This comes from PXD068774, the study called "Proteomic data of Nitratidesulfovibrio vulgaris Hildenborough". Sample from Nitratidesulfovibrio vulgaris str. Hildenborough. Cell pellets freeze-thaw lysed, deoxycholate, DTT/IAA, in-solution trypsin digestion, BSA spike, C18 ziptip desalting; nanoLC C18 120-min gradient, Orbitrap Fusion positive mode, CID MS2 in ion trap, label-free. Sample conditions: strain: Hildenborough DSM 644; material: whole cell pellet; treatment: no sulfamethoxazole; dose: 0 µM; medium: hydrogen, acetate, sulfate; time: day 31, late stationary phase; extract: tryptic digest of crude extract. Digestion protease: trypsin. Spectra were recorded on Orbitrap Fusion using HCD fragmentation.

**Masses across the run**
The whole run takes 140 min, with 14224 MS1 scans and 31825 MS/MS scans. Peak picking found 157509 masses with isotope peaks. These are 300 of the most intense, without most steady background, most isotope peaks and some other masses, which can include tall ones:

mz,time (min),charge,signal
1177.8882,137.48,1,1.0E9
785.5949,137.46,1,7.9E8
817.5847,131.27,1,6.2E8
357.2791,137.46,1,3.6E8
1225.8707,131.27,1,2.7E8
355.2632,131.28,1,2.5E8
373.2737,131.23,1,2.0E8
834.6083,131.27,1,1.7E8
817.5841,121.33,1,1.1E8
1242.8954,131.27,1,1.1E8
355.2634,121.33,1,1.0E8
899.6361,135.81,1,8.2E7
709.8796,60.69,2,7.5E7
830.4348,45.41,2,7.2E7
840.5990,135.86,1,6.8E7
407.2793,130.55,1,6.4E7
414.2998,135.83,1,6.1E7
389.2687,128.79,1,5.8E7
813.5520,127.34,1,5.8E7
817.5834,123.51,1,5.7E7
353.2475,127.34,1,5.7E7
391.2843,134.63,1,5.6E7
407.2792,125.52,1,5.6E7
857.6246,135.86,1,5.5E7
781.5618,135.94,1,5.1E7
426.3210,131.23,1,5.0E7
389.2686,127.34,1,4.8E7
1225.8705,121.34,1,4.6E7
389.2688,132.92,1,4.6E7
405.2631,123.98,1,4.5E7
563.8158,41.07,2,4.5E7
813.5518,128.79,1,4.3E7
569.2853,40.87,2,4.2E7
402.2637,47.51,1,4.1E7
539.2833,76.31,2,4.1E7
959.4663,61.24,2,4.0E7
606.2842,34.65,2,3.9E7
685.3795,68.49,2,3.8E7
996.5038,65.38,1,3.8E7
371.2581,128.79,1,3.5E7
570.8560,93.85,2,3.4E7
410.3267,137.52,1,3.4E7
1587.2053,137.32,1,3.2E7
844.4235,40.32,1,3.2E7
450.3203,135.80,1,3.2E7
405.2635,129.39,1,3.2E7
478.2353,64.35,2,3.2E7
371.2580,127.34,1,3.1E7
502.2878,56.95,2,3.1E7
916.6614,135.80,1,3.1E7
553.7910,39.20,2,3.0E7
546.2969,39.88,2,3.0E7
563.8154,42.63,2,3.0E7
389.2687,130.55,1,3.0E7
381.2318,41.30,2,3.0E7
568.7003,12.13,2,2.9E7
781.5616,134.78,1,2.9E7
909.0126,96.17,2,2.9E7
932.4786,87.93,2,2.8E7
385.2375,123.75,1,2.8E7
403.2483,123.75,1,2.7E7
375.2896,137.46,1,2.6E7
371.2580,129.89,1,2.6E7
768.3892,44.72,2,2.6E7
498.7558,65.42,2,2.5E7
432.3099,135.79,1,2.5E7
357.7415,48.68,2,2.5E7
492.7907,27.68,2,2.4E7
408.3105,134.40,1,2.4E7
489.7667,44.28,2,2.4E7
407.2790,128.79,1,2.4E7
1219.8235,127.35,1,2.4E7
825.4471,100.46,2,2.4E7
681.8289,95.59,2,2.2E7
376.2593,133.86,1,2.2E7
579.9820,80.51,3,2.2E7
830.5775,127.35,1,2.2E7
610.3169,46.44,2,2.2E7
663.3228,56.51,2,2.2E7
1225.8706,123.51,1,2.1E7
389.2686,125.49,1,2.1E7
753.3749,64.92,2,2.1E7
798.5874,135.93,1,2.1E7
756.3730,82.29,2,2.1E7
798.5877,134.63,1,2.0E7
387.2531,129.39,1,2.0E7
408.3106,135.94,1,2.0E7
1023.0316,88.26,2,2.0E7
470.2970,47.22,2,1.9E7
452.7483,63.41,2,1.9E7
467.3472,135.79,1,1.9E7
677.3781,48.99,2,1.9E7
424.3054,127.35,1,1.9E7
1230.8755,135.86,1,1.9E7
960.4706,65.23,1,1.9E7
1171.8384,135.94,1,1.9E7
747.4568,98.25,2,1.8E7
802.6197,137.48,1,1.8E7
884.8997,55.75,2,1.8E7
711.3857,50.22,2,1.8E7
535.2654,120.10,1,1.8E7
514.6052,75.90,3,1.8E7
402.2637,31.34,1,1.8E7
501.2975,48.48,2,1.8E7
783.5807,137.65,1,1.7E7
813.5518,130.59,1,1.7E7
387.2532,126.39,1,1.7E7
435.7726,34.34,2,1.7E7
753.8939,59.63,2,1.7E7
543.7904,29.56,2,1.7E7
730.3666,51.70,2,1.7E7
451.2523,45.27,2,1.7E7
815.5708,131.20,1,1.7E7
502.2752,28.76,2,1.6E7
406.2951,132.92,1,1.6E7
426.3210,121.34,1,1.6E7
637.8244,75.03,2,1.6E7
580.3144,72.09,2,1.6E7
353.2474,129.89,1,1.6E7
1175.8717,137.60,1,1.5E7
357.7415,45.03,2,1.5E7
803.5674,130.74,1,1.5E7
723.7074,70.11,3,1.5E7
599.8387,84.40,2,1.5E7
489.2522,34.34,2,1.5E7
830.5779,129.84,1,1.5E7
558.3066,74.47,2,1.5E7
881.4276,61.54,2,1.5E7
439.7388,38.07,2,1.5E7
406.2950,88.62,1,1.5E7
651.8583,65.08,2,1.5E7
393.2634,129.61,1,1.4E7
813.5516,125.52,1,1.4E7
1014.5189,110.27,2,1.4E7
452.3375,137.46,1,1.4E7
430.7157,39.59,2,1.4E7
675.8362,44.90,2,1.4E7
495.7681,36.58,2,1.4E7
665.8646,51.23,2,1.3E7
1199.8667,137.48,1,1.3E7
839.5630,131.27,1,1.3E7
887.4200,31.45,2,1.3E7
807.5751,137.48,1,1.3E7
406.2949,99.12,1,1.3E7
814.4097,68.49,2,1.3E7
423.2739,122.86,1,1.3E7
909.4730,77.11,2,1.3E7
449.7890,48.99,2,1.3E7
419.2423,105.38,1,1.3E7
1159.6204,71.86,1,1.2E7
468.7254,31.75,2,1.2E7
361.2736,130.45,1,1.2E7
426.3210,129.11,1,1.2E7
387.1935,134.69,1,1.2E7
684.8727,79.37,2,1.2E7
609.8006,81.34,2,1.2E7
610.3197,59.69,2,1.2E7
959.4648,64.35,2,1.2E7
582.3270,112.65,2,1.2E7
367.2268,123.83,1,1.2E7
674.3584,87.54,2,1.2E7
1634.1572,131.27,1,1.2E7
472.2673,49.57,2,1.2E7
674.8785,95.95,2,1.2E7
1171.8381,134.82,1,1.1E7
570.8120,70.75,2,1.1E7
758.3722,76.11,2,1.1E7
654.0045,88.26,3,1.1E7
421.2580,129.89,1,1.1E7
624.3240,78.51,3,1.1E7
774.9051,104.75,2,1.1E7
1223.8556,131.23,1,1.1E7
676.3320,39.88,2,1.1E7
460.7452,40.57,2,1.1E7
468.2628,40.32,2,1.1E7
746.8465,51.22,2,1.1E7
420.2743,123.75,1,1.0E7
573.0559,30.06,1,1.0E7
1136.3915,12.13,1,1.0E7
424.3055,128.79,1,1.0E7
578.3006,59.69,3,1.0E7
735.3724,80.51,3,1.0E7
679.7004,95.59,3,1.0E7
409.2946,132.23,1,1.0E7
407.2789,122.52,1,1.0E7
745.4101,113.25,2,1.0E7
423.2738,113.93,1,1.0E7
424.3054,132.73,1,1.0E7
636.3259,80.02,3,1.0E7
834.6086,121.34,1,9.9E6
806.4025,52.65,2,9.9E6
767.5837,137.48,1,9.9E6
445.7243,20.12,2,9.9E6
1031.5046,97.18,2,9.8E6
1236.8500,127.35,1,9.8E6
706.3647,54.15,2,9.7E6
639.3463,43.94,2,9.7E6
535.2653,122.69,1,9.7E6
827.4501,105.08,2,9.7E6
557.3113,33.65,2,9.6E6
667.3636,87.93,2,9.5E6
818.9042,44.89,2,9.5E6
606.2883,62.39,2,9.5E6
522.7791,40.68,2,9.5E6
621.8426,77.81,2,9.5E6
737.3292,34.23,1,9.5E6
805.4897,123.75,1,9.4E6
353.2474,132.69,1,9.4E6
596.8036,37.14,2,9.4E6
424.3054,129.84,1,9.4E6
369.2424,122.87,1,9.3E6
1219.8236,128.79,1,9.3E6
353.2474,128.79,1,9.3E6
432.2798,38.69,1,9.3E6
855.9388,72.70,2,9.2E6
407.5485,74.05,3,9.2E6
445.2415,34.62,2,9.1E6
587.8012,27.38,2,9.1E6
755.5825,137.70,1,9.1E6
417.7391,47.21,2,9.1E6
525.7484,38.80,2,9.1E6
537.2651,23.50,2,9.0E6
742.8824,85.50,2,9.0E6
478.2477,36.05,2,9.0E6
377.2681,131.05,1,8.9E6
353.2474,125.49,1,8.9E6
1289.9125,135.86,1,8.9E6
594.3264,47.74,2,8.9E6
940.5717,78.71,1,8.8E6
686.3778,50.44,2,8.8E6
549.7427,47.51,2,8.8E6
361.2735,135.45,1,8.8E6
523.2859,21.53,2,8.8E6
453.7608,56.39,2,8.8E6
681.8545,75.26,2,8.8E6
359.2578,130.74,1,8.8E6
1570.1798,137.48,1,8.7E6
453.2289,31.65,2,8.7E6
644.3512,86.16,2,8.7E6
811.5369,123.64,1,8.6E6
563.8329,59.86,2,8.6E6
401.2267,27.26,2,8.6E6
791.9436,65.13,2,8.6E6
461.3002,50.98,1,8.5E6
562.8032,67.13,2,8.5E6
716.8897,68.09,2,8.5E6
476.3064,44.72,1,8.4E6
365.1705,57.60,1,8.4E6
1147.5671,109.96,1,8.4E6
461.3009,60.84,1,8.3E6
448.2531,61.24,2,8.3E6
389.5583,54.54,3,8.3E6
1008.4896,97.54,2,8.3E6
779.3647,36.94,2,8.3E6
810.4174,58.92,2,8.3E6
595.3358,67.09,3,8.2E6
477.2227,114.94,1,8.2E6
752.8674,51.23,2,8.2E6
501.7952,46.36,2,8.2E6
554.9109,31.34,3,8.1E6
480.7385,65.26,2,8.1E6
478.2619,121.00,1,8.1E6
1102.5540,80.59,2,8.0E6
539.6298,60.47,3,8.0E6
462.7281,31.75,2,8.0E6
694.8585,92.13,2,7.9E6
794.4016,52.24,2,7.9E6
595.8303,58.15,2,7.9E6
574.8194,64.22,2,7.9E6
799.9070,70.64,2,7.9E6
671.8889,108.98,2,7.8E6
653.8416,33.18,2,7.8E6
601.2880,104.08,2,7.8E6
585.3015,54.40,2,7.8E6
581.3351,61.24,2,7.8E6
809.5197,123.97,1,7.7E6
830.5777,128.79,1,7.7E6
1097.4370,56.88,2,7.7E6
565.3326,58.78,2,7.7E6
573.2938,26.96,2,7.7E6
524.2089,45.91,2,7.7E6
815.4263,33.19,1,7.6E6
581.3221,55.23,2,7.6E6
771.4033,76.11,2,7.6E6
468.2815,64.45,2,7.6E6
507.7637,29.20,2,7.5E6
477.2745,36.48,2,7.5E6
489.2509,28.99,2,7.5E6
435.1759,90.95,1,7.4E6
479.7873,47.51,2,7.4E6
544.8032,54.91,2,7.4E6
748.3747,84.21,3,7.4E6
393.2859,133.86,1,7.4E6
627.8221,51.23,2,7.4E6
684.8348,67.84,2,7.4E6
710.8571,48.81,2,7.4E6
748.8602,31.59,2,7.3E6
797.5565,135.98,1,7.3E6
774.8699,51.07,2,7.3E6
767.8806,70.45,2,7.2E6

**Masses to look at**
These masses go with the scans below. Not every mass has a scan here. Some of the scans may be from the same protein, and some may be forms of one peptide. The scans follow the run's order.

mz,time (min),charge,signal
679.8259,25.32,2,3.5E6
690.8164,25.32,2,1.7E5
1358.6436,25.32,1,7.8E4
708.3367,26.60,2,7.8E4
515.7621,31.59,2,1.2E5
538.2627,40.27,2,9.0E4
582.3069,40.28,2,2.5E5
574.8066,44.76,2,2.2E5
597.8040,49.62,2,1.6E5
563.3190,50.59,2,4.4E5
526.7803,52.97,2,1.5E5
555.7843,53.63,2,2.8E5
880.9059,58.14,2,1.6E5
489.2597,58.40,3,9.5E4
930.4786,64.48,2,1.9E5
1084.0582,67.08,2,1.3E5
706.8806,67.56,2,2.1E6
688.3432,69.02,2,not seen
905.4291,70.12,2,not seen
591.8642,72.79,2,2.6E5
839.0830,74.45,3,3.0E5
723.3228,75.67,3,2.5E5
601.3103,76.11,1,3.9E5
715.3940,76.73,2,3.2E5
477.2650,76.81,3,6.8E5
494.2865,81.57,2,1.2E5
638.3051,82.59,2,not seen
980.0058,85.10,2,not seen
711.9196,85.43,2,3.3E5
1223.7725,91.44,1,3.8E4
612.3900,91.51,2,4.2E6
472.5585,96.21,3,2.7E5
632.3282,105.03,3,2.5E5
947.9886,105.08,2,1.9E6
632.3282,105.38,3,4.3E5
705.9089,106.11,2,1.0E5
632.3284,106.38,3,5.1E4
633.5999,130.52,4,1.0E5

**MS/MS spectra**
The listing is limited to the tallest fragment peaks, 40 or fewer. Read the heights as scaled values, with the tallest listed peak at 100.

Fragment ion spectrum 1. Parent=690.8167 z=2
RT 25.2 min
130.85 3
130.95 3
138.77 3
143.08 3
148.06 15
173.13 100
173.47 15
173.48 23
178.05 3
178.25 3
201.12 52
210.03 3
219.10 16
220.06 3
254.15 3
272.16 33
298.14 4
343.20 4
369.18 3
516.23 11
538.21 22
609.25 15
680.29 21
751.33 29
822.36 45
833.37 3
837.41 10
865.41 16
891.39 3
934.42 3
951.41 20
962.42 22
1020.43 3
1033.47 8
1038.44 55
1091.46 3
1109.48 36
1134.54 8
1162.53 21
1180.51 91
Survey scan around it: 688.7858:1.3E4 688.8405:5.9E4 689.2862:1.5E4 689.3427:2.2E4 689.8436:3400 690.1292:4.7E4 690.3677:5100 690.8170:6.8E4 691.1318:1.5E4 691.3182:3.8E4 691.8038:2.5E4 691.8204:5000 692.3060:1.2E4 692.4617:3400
Assigned peaks: none
Leading candidate: unknown

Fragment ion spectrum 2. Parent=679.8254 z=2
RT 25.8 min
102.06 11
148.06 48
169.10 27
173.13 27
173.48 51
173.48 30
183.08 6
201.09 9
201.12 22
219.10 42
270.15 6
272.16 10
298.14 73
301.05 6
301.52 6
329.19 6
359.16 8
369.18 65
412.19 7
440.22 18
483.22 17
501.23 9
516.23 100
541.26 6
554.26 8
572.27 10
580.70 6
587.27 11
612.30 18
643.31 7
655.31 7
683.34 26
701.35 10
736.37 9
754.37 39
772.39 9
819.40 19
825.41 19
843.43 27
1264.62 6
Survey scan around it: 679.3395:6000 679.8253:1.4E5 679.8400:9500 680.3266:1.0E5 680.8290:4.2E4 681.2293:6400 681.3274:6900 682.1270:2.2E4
Assigned peaks: y5 (516.23) | internal PAE (298.14) | internal APAE (369.18) | y1 (148.06) | y2 (219.10) | b9-H2O (754.37) | a2 (173.13) | b10 (843.43) | internal AP (169.10) | b8-H2O (683.34) | b2 (201.12) | b10-H2O (825.41) | b7-H2O (612.30) | y6 (587.27) | E immonium (102.06) | b8 (701.35) | b3 (272.16) | b9 (772.39) | y2-H2O (201.09) | internal AASE (359.16) | b6-H2O (541.26) | internal VAAS (329.19)
Leading candidate: TVAASEAAAAPAEAE (99%)

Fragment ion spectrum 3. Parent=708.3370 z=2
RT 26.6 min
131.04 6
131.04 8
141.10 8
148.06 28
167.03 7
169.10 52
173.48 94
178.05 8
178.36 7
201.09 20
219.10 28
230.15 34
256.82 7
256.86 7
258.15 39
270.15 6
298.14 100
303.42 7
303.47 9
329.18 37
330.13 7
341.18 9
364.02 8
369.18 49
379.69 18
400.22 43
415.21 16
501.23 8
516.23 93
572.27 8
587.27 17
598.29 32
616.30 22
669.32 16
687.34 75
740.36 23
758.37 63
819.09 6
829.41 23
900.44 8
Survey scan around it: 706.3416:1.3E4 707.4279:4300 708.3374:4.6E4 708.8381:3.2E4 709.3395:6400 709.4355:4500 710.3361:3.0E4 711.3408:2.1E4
Compared with scan 2, this peptide measures about 57.02 Da heavier. Recurring here: that scan's y1, y2, y5 and y6. Moved by the same mass: scan 2's b2 to 258.15, b3 to 329.18, b8 to 758.37, b9 to 829.41, b10 to 900.44.
Assigned peaks: internal PAE (298.14) | y5 (516.23) | b7 (687.34) | b8 (758.37) | internal AP (169.10) | internal APAE (369.18) | b4 (400.22) | b2 (258.15) | b3 (329.18) | a2 (230.15) | b6-H2O (598.29) | y2 (219.10) | y1 (148.06) | b9 (829.41) | b8-H2O (740.36) | b6 (616.30) | y2-H2O (201.09) | y6 (587.27) | b7-H2O (669.32) | b10 (900.44) | internal AP-CO (141.10) | y3-H2O (330.13)
Leading candidate: (+57.02)-TVAASEAAAAPAEAE (65%)

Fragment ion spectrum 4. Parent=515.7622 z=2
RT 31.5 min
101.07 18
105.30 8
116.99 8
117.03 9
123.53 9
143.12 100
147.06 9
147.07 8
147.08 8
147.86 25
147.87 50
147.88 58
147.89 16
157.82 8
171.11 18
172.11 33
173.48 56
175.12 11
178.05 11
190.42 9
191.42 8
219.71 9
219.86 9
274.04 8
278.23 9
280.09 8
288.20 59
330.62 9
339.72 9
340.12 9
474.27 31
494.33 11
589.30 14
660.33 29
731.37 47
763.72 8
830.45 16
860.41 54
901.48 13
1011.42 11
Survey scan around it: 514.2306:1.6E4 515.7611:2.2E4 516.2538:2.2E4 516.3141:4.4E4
Assigned peaks: a2 (143.12) | y2 (288.20) | y8 (860.41) | y7 (731.37) | y4 (474.27) | y6 (660.33) | b2 (171.11) | y5 (589.30) | y1 (175.12)
Leading candidate: GIEAADADLR (99%)

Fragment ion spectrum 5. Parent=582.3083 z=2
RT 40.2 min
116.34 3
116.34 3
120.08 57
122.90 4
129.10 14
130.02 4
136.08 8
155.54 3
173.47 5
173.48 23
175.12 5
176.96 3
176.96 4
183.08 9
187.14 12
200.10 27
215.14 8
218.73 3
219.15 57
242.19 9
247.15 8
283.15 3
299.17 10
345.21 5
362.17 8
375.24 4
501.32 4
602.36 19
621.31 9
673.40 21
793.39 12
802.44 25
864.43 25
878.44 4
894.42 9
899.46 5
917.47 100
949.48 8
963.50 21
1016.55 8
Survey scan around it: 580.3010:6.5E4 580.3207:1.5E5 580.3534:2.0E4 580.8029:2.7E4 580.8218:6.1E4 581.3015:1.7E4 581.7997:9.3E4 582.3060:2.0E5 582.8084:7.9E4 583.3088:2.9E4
Assigned peaks: y8 (917.47) | a2 (219.15) | F immonium (120.08) | y7 (802.44) | y6 (673.40) | y5 (602.36) | internal TI-CO (187.14) | b3 (362.17) | b2 (247.15) | internal TI (215.14) | y9 (1016.55) | y8-H2O (899.46) | y1 (175.12) | y4 (501.32)
Leading candidate: FVDEATINVR (99%)

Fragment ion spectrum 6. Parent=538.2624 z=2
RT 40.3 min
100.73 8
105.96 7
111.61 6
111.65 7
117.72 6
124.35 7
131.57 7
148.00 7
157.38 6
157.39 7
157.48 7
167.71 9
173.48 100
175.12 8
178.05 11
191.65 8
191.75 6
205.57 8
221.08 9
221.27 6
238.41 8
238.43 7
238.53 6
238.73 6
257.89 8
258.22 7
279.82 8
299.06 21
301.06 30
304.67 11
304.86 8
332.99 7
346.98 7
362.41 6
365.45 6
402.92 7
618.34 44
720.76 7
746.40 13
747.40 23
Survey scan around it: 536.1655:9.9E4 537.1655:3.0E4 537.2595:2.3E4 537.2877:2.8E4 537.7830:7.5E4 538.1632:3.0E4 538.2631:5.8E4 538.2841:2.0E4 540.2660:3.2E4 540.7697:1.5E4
Assigned peaks: y5 (618.34) | y6 (746.40) | y1 (175.12)
Leading candidate: DDVQWSGIR (90%)

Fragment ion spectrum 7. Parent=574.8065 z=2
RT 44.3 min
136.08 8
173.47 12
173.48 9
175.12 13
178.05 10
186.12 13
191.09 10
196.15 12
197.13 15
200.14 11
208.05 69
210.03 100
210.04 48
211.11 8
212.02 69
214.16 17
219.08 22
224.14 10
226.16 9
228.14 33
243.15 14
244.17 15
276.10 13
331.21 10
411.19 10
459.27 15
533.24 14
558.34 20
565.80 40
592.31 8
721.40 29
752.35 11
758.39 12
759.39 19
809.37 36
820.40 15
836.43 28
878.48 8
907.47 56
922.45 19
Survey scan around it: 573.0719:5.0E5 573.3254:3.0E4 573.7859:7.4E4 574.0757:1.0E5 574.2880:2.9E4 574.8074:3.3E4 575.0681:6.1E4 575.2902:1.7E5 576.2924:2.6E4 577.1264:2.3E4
Assigned peaks: y8 (907.47) | precursor-H2O++ (565.80) | y6 (721.40) | y7 (836.43) | y5 (558.34) | a2 (214.16) | y4 (459.27) | y1 (175.12) | b2-H2O (224.14) | y3 (331.21) | b4-NH3 (411.19) | Y immonium (136.08)
Leading candidate: QLADYVQGVR (99%)
Likely also present: LNLGC(+57.02)GQYPK [z=2] - b2 (228.14) | y2 (244.17) | y5 (592.31) | y6 (752.35) | y7 (809.37) | y8 (922.45)

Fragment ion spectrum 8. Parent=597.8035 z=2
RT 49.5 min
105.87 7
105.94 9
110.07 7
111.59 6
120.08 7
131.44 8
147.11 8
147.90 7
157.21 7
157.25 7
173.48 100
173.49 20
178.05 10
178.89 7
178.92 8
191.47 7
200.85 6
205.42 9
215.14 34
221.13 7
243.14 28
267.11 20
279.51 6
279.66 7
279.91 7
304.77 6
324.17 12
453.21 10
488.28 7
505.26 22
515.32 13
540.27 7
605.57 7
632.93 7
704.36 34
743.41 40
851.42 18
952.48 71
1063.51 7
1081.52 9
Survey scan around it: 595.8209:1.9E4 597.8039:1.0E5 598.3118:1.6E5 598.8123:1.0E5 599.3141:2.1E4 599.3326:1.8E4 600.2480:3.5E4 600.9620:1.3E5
Assigned peaks: y8 (952.48) | y6 (704.36) | a2 (215.14) | b2 (243.14) | y7 (851.42) | y9 (1081.52) | y4 (488.28) | F immonium (120.08) | y9-H2O (1063.51)
Leading candidate: LETFTDELAR (99%)
Likely also present: SVHEPMPTGIK [z=2] - y1 (147.11) | b3 (324.17) | b4 (453.21) | y5 (515.32) | y7 (743.41)

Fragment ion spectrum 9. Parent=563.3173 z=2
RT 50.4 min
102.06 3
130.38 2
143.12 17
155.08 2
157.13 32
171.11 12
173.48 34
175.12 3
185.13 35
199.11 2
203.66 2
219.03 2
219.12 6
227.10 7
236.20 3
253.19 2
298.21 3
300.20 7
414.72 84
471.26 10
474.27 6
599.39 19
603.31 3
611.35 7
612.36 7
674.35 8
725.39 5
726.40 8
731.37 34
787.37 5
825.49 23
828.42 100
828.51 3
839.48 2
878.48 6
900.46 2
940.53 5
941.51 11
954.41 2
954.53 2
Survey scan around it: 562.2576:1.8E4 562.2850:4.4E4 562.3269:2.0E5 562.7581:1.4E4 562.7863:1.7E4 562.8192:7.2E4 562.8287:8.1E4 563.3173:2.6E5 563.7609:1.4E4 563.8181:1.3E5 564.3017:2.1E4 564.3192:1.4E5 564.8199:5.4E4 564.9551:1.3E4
Assigned peaks: y8 (828.42) | y8++ (414.72) | b2 (185.13) | y7 (731.37) | a2 (157.13) | internal AV-CO (143.12) | internal AV (171.11) | y9 (941.51) | y9++ (471.26) | y6 (674.35) | y4 (474.27) | E immonium (102.06) | b3 (298.21) | y1 (175.12) | y5 (603.31) | internal PG (155.08)
Leading candidate: AILPGAEEAVR (99%)

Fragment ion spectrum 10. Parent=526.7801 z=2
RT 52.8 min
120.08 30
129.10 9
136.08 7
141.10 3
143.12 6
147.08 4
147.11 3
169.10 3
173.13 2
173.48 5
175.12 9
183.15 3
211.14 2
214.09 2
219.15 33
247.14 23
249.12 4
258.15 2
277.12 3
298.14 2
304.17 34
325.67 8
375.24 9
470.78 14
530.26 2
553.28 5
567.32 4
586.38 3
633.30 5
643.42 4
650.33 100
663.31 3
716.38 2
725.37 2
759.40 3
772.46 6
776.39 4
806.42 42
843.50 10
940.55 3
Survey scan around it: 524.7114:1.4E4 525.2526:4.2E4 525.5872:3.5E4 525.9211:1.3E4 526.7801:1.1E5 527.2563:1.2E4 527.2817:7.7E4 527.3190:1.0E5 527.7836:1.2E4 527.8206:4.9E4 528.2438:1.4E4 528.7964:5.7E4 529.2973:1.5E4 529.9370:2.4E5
Assigned peaks: y6 (650.33) | y8 (806.42) | b3 (304.17) | a2 (219.15) | F immonium (120.08) | b2 (247.14) | y1 (175.12) | y6++ (325.67) | Y immonium (136.08) | y5 (553.28) | y6-NH3 (633.30)
Leading candidate: FVGVPGGYTR (99%)

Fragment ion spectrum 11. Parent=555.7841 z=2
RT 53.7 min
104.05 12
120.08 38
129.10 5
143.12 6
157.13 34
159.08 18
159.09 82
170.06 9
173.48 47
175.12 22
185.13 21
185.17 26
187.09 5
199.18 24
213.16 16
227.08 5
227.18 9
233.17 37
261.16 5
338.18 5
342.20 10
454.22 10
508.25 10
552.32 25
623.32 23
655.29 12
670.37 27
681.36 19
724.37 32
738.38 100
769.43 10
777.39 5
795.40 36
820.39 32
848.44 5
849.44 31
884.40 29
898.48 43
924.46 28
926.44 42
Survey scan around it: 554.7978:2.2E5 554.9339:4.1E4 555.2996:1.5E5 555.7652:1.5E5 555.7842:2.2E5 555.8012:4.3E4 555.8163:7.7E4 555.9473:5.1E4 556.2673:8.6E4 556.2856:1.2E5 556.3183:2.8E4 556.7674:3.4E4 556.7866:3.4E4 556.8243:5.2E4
Assigned peaks: y8 (926.44) | y7 (795.40) | a2 (157.13) | y6 (724.37) | y5 (623.32) | y1 (175.12) | b2 (185.13) | M immonium (104.05) | y7-H2O (777.39)
Leading candidate: ALMATGLYDR (99%)

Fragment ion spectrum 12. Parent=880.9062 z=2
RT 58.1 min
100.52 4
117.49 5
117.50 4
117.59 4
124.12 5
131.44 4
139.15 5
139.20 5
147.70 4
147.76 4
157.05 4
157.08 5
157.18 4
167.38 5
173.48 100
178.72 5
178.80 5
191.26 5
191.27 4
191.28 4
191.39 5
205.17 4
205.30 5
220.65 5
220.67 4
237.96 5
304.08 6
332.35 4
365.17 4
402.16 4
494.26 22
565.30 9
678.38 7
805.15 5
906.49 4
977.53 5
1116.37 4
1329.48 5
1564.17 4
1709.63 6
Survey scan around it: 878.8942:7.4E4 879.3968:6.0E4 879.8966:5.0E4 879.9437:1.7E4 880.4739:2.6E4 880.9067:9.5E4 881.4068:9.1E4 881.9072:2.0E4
Assigned peaks: y4 (494.26) | y5 (565.30) | y6 (678.38) | y9 (977.53) | y8 (906.49)
Leading candidate: MSSEGEYAEVIAPYSK (90%)

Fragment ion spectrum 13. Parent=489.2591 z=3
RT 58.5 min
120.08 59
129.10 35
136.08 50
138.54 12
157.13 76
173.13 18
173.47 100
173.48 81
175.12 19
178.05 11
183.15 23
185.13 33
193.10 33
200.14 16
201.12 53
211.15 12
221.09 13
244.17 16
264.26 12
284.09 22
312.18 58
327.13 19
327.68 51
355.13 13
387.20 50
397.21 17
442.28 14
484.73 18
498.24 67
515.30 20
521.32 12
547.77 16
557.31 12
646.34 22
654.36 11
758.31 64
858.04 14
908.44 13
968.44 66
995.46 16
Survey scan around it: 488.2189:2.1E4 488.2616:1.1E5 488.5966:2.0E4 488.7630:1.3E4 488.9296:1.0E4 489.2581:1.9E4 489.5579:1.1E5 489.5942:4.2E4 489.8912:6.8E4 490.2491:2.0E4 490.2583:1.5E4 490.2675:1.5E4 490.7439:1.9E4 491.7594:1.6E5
Assigned peaks: a2 (157.13) | y8 (968.44) | y6 (758.31) | y2 (312.18) | b2 (185.13) | b12++ (646.34) | y1 (175.12) | y8++ (484.73)
Leading candidate: AITVLPITDDDHR (90%)

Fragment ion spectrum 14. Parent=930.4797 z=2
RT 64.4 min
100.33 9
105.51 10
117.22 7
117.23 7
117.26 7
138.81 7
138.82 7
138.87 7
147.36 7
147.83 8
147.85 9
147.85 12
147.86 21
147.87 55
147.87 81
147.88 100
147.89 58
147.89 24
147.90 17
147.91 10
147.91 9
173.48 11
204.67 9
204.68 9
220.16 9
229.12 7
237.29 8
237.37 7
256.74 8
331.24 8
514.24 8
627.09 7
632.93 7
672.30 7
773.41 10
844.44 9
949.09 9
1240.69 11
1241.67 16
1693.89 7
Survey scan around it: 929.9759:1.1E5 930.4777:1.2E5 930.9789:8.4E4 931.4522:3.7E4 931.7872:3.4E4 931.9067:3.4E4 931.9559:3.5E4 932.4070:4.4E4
Assigned peaks: y12 (1240.69) | y7 (773.41) | y8 (844.44) | y3 (331.24) | b5-H2O (514.24) | b2 (229.12)
Leading candidate: DIMTASPVTVAPDTEIAK as its M+1 isotope (80%)

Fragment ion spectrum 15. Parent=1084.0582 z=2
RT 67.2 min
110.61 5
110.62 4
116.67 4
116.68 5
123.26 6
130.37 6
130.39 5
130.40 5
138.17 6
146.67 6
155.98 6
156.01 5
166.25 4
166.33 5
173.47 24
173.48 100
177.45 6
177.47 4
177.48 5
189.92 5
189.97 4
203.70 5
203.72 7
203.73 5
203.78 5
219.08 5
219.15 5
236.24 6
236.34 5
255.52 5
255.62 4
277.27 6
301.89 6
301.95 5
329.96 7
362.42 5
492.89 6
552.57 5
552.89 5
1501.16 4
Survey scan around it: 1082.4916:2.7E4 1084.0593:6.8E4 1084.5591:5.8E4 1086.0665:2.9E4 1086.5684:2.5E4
Assigned peaks: none
Leading candidate: no peptide assigned

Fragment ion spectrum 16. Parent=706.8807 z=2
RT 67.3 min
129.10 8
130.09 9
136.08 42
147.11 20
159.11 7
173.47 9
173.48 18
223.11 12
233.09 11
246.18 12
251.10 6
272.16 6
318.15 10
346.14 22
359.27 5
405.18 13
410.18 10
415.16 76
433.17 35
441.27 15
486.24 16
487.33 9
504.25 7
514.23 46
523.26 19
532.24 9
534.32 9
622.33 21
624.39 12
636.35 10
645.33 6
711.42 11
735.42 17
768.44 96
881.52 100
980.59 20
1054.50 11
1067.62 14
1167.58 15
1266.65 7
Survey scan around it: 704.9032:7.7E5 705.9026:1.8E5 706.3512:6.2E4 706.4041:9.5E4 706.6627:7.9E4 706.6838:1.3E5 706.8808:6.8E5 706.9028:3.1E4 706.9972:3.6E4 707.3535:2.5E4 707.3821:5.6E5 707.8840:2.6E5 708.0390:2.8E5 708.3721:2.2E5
Assigned peaks: y8 (881.52) | y7 (768.44) | b4-H2O (415.16) | b5-H2O (514.23) | Y immonium (136.08) | b4 (433.17) | b3 (346.14) | y1 (147.11) | y9 (980.59) | y8++ (441.27) | b11 (1167.58) | y10 (1067.62) | a4 (405.18) | y2 (246.18) | internal YS-CO (223.11) | y5 (624.39) | b10 (1054.50) | internal YS-H2O (233.09) | y6 (711.42) | a3 (318.15) | internal GSHQ (410.18) | y4 (487.33) | y10++ (534.32) | y1-NH3 (130.09) | b5 (532.24) | y1-H2O (129.10) | b12 (1266.65) | a5 (504.25) | b6 (645.33) | internal YS (251.10) | y3 (359.27)
Leading candidate: (-17.03)-QAYSVLGSHQLVK (99%)

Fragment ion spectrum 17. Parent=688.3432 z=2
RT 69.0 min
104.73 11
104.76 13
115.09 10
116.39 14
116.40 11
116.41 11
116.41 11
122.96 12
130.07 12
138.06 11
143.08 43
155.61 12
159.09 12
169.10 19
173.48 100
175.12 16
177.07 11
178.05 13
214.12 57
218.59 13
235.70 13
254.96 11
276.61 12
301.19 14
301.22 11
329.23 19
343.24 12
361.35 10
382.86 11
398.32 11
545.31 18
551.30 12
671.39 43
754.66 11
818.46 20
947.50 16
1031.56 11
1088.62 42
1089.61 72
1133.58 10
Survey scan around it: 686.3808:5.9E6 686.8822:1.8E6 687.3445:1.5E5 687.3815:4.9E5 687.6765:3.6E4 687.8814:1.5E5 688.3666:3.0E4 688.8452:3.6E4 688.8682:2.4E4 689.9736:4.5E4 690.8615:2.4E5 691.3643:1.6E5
Assigned peaks: y6 (671.39) | y7 (818.46) | y8 (947.50) | y1 (175.12) | W immonium (159.09) | y9 (1133.58)
Leading candidate: QNWEFPQLASR (90%)

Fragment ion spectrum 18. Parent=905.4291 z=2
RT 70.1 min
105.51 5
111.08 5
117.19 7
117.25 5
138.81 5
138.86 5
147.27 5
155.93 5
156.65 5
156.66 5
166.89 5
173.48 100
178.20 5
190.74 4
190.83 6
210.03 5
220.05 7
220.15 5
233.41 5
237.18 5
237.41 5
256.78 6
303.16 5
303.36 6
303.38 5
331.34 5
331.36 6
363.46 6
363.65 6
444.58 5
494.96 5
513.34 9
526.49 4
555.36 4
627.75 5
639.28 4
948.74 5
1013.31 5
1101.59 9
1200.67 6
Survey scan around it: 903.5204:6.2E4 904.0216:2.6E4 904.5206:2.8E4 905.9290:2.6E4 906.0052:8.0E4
Assigned peaks: none
Leading candidate: no peptide assigned

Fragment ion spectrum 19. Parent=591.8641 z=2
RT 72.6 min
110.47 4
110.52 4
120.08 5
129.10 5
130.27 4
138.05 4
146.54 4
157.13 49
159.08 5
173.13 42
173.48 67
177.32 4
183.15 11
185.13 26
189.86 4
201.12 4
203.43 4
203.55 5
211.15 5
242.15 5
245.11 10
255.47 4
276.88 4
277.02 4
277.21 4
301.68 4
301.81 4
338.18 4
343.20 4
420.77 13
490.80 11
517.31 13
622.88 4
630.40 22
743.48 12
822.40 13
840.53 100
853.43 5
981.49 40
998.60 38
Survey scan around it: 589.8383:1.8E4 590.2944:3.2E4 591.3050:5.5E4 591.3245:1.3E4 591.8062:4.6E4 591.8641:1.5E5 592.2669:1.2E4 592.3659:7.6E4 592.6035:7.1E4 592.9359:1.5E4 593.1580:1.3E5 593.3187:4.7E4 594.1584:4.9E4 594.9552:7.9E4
Assigned peaks: y8 (840.53) | a2 (157.13) | y10 (998.60) | b2 (185.13) | y6 (630.40) | y5 (517.31) | y8++ (420.77) | y7 (743.48) | y10-H2O++ (490.80) | internal PI-CO (183.15) | b3 (242.15) | internal GT (159.08) | internal PI (211.15) | b4 (343.20)
Leading candidate: AIGTPIIALTGR (99%)

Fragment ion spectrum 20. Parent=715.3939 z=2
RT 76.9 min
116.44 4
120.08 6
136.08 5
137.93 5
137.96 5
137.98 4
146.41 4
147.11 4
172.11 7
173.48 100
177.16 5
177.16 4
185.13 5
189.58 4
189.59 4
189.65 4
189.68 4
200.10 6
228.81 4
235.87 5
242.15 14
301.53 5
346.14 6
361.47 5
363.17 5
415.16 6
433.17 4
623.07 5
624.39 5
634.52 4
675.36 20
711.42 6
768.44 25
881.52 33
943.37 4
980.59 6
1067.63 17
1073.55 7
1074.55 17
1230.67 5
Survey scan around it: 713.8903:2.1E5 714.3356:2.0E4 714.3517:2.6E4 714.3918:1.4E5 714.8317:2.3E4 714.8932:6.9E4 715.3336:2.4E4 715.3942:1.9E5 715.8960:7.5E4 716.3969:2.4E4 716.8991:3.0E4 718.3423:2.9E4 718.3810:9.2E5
Against scan 16, the neutral mass is about 17.03 Da heavier. Shared peaks include scan 16's y1, y5, y6, y7, y8, y9 and y10. Shifted by that mass: scan 16's b3 to 363.17.
Assigned peaks: y8 (881.52) | y7 (768.44) | y10 (1067.63) | a2 (172.11) | b2 (200.10) | y6 (711.42) | y9 (980.59) | b3-NH3 (346.14) | b3 (363.17) | y5 (624.39) | Y immonium (136.08) | b4-NH3 (433.17) | y1 (147.11)
Leading candidate: QAYSVLGSHQLVK (99%)

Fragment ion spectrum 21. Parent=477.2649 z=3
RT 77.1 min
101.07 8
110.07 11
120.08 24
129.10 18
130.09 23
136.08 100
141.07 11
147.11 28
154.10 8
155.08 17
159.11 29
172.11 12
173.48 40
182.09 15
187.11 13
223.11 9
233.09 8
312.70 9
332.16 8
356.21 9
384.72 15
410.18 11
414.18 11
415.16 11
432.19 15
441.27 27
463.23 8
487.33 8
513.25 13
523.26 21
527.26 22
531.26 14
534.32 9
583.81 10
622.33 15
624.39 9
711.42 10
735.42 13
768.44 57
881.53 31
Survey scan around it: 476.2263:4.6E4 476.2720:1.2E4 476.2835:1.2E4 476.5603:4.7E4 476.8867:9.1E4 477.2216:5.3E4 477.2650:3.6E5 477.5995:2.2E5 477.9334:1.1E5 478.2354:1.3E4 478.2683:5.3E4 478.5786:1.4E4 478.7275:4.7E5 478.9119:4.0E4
Same neutral mass as scan 20, at another charge and at about the same time. Shared peaks include that scan's y1, y5, y6, y7 and y8.
Assigned peaks: Y immonium (136.08) | y7 (768.44) | y8 (881.53) | internal SV-CO (159.11) | y1 (147.11) | y8++ (441.27) | y1-NH3 (130.09) | b10-H2O++ (527.26) | y1-H2O (129.10) | y7++ (384.72) | b2-H2O (182.09) | b4-H2O (432.19) | b5-H2O (531.26) | internal SV (187.11) | a2 (172.11) | H immonium (110.07) | internal GSHQ (410.18) | b11-H2O++ (583.81) | y6 (711.42) | y6++ (356.21) | y5 (624.39) | y10++ (534.32) | y5++ (312.70) | a1 (101.07) | y4 (487.33) | b9-H2O++ (463.23)
Leading candidate: QAYSVLGSHQLVK (99%)

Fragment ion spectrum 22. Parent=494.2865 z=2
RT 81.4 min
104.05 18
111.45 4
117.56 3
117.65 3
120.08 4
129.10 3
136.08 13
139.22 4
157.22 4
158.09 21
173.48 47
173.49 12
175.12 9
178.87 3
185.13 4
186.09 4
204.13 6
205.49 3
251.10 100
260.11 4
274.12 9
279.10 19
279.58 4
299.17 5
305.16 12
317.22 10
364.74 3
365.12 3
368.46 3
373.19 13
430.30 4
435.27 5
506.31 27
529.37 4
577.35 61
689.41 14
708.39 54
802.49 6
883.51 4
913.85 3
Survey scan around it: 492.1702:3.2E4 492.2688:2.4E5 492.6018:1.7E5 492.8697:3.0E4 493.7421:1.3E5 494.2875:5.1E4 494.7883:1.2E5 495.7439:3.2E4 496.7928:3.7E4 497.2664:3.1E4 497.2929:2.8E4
Assigned peaks: a2 (158.09) | y6 (689.41) | y3 (317.22) | y7 (802.49) | y2 (204.13) | b3 (299.17) | y5 (529.37) | b2 (186.09) | y4 (430.30) | y1-H2O (129.10)
Leading candidate: NALC(+57.02)VLLGK (90%)
Likely also present: DYMAALFR [z=2] - y1 (175.12) | b2 (279.10) | y3 (435.27) | y4 (506.31) | y5 (577.35) | y6 (708.39)

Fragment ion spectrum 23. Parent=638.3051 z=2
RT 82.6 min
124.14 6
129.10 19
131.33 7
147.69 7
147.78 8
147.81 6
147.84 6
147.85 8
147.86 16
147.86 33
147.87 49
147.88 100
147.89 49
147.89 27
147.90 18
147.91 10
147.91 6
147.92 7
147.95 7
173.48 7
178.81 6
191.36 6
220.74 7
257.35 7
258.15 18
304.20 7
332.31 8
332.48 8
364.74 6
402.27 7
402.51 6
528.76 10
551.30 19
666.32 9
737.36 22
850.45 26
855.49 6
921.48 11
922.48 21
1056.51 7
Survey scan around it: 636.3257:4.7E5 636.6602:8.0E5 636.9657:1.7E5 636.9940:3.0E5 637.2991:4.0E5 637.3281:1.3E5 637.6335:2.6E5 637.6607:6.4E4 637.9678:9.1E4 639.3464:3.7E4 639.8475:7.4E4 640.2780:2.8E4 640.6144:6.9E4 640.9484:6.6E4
Assigned peaks: none
Leading candidate: unknown

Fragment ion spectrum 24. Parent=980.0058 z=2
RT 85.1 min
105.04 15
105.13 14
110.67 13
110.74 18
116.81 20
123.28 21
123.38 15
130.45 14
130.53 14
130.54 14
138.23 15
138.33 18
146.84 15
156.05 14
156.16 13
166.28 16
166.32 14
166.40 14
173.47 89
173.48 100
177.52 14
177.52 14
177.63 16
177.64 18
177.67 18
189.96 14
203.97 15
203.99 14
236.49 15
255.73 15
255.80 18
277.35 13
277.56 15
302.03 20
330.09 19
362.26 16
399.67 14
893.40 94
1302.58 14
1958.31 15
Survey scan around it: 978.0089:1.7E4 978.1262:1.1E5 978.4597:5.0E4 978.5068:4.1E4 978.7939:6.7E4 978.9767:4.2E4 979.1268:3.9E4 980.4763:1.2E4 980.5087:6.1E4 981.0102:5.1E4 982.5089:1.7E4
Assigned peaks: none
Leading candidate: unidentified

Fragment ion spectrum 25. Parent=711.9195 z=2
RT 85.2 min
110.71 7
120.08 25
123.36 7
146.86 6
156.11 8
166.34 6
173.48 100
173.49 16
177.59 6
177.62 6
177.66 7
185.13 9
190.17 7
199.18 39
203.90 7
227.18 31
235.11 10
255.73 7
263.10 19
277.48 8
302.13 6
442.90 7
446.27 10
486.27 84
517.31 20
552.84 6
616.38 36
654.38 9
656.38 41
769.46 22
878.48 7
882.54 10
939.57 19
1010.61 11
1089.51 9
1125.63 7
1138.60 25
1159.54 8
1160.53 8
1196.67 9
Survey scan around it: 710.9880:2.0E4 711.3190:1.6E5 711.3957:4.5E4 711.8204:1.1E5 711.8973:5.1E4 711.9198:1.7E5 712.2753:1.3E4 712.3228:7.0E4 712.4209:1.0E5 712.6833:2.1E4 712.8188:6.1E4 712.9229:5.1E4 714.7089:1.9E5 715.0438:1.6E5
Assigned peaks: y5 (486.27) | y7 (656.38) | a2 (199.18) | b2 (227.18) | y8 (769.46) | y10 (939.57) | y11 (1010.61) | y9 (882.54) | b7 (654.38) | internal LA (185.13) | y13 (1196.67) | y12 (1125.63)
Leading candidate: ILADAGLLGLPNAGK (99%)

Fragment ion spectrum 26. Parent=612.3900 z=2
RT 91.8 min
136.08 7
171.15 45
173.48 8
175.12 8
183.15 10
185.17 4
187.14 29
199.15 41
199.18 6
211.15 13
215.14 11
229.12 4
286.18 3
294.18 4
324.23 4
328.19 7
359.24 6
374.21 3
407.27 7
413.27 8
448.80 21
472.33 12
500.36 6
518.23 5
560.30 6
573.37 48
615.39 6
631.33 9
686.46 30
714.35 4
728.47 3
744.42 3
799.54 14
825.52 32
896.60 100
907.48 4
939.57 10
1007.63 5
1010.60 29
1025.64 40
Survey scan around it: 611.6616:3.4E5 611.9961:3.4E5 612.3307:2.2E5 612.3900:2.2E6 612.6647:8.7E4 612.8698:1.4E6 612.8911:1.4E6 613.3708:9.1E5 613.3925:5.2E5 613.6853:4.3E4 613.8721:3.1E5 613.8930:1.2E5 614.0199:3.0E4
Assigned peaks: y8 (896.60) | y5 (573.37) | a2 (171.15) | b2 (199.15) | y9 (1025.64) | y6 (686.46) | y8++ (448.80) | y7 (799.54) | internal PL (211.15) | y4 (472.33) | internal PL-CO (183.15) | y1 (175.12) | b3 (328.19) | y3 (359.24) | y9-H2O (1007.63) | internal VE (229.12) | internal PLI (324.23)
Leading candidate: VVEPLITLALR (99%)
Likely also present: TIANPIDLLVR [z=2] - b2 (215.14) | b3 (286.18) | y4 (500.36) | y5 (615.39) | y6 (728.47) | y7 (825.52) | y8 (939.57) | y9 (1010.60)

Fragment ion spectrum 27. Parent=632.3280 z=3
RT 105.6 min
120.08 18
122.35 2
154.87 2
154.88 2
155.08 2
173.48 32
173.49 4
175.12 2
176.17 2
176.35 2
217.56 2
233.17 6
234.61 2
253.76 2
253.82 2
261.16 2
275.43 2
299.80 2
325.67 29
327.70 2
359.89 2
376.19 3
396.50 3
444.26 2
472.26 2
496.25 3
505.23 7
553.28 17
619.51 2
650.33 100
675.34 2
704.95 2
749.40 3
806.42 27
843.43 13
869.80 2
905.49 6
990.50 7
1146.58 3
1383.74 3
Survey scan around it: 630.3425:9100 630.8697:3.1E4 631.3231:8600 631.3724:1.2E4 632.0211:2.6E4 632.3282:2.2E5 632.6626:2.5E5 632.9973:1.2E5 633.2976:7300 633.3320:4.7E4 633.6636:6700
Against scan 10, the neutral mass is about 842.42 Da heavier. The peaks in common include that scan's y1, y5, y6, y6++ and y8. Shifted by that mass: that scan's b3 to 1146.58 (b11 here).
Assigned peaks: y6 (650.33) | y6++ (325.67) | y8 (806.42) | F immonium (120.08) | y5 (553.28) | b8 (843.43) | b9 (990.50) | b4 (505.23) | y9 (905.49) | a2 (233.17) | y7 (749.40) | y4 (496.25) | b11 (1146.58) | b3 (376.19) | y1 (175.12) | b6 (675.34) | b2 (261.16) | internal PAFVG (472.26) | internal GP (155.08)
Leading candidate: LFDEIGPAFVGVPGGYTR (99%)

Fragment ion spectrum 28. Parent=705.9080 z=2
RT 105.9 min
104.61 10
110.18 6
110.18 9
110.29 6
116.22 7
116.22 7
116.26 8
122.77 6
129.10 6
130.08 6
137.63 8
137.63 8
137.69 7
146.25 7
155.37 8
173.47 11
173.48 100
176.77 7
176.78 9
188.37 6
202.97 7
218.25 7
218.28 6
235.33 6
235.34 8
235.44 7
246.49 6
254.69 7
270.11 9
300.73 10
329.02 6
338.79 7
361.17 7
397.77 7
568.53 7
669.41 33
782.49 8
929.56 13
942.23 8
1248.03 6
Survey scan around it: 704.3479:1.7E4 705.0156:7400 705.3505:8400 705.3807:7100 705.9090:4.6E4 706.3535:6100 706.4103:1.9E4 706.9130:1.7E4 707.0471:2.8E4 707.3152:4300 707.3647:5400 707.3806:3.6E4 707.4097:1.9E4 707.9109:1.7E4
Assigned peaks: y6 (669.41) | y8 (929.56) | y7 (782.49)
Leading candidate: LPGDVFIPVNALR (85%)

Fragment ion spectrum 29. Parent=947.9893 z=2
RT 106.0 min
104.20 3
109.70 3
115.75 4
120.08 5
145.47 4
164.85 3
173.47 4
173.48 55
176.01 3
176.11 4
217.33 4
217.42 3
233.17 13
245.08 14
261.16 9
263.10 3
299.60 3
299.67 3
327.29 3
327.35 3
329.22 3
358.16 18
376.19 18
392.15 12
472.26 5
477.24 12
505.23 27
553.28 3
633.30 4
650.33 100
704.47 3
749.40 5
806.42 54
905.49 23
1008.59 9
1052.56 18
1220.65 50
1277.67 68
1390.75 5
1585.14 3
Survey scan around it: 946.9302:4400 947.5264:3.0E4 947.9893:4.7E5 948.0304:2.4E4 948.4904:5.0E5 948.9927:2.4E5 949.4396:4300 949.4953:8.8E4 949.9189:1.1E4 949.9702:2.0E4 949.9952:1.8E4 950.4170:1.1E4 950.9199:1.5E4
Same neutral mass as scan 27, at another charge and at about the same time. The peaks in common include scan 27's b2, b3, b4, y5, y6, y7, y8 and y9.
Assigned peaks: y6 (650.33) | y13 (1277.67) | y8 (806.42) | y12 (1220.65) | b4 (505.23) | y9 (905.49) | y10 (1052.56) | b3 (376.19) | internal DEI (358.16) | internal DE (245.08) | a2 (233.17) | a4 (477.24) | internal FDE (392.15) | b2 (261.16) | internal PAFVG (472.26) | F immonium (120.08) | y14 (1390.75) | y7 (749.40) | y6-NH3 (633.30) | y5 (553.28) | internal FD (263.10)
Leading candidate: LFDEIGPAFVGVPGGYTR (99%)

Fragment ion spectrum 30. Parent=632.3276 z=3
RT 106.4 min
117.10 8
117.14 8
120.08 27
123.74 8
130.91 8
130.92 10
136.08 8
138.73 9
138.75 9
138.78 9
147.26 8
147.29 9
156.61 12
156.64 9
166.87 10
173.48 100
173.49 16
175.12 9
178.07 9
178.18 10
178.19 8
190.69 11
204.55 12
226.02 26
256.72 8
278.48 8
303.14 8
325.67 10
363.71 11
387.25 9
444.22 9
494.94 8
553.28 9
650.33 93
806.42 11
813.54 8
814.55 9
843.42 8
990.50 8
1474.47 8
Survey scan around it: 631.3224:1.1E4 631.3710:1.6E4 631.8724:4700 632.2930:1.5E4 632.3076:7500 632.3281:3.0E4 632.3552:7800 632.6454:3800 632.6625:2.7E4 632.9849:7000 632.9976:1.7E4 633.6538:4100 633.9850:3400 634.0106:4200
The same precursor as scan 27. Shared peaks include scan 27's b8, b9, y1, y5, y6, y6++ and y8.
Assigned peaks: y6 (650.33) | F immonium (120.08) | y8 (806.42) | y6++ (325.67) | y1 (175.12) | y5 (553.28) | Y immonium (136.08) | b8 (843.42) | b9 (990.50)
Leading candidate: LFDEIGPAFVGVPGGYTR (90%)

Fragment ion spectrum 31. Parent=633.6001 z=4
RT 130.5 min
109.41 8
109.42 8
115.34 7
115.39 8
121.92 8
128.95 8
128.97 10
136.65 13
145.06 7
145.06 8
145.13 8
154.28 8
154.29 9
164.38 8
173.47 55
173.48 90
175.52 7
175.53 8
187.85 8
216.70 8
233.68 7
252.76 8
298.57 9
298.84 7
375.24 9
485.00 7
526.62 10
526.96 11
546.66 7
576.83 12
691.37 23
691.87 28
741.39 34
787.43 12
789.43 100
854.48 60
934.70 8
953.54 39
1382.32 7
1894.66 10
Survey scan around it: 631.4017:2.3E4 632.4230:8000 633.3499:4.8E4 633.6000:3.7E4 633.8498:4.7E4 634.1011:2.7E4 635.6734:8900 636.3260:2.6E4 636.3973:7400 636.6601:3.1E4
Assigned peaks: none
Leading candidate: no confident match

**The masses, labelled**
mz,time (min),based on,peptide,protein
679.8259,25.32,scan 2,TVAASEAAAAPAEAE,rplQ
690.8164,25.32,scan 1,unknown,-
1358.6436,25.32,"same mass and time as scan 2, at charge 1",TVAASEAAAAPAEAE,rplQ
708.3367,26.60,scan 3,(+57.02)-TVAASEAAAAPAEAE (uncertain),"rplQ, if the peptide is right"
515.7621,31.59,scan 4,GIEAADADLR,"RND efflux system, outer membrane protein, NodT family (Q725M3)"
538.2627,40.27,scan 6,DDVQWSGIR,Uncharacterized protein (Q726V8)
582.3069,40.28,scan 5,FVDEATINVR,obg
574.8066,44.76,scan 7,QLADYVQGVR,Uncharacterized protein (Q726V8)
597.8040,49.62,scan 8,LETFTDELAR,Uncharacterized protein (Q726V8)
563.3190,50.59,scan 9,AILPGAEEAVR,Uncharacterized protein (Q726V8)
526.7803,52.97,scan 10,FVGVPGGYTR,rplQ
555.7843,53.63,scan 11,ALMATGLYDR,Uncharacterized protein (Q726V8)
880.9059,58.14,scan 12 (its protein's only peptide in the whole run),MSSEGEYAEVIAPYSK,Ferredoxin (Q72FA9) (rests on one peptide)
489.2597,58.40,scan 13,AITVLPITDDDHR,"Carbohydrate isomerase, KpsF/GutQ family (Q72FQ3)"
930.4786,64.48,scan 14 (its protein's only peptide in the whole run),DIMTASPVTVAPDTEIAK as its M+1 isotope (uncertain),"CBS domain protein (Q72AT0), if the peptide is right (rests on one peptide)"
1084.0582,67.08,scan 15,unknown,-
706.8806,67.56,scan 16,(-17.03)-QAYSVLGSHQLVK,rplQ
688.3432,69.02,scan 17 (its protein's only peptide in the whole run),QNWEFPQLASR,"TonB protein, putative (Q726K6) (rests on one peptide)"
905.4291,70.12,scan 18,unknown,-
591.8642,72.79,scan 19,AIGTPIIALTGR,"Carbohydrate isomerase, KpsF/GutQ family (Q72FQ3)"
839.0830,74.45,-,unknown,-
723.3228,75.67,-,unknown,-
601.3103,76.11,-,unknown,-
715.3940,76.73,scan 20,QAYSVLGSHQLVK,rplQ
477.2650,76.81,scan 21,QAYSVLGSHQLVK,rplQ
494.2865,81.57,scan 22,NALC(+57.02)VLLGK,"RND efflux system, outer membrane protein, NodT family (Q725M3)"
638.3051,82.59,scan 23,unknown,-
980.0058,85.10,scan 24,unknown,-
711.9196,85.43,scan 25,ILADAGLLGLPNAGK,obg
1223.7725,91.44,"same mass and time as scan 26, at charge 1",VVEPLITLALR,rplQ
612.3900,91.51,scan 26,VVEPLITLALR,rplQ
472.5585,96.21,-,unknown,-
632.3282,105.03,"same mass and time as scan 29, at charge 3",LFDEIGPAFVGVPGGYTR,rplQ
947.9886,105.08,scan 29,LFDEIGPAFVGVPGGYTR,rplQ
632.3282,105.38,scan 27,LFDEIGPAFVGVPGGYTR,rplQ
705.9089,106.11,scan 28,LPGDVFIPVNALR,"RND efflux system, outer membrane protein, NodT family (Q725M3)"
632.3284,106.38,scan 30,LFDEIGPAFVGVPGGYTR,rplQ
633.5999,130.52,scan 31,unknown,-

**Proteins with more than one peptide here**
- Scans 2, 10, 16, 20, 21, 26, 27, 29 and 30: 5 peptides of Large ribosomal subunit protein bL17 (rplQ, Q72CF3). These scans cover residues 47-57, 65-77, 79-96 and 119-133 of its 133 residues. Scan 3 may belong here too.
- Scans 4, 22 and 28: 3 peptides of RND efflux system, outer membrane protein, NodT family (DVU_3246, Q725M3). These scans cover residues 178-187, 275-283 and 501-513 of its 541 residues.
- Scans 5 and 25: 2 peptides of GTPase Obg (obg, Q72DK0). These scans cover residues 3-12 and 161-175 of its 366 residues.
- Scans 6, 7, 8, 9 and 11: 5 peptides of Uncharacterized protein (DVU_2998, Q726V8). These scans cover residues 7-15, 33-53, 209-218 and 393-402 of its 444 residues.
- Scans 13 and 19: 2 peptides of Carbohydrate isomerase, KpsF/GutQ family (DVU_0160, Q72FQ3). These scans cover residues 120-131 and 299-311 of its 331 residues.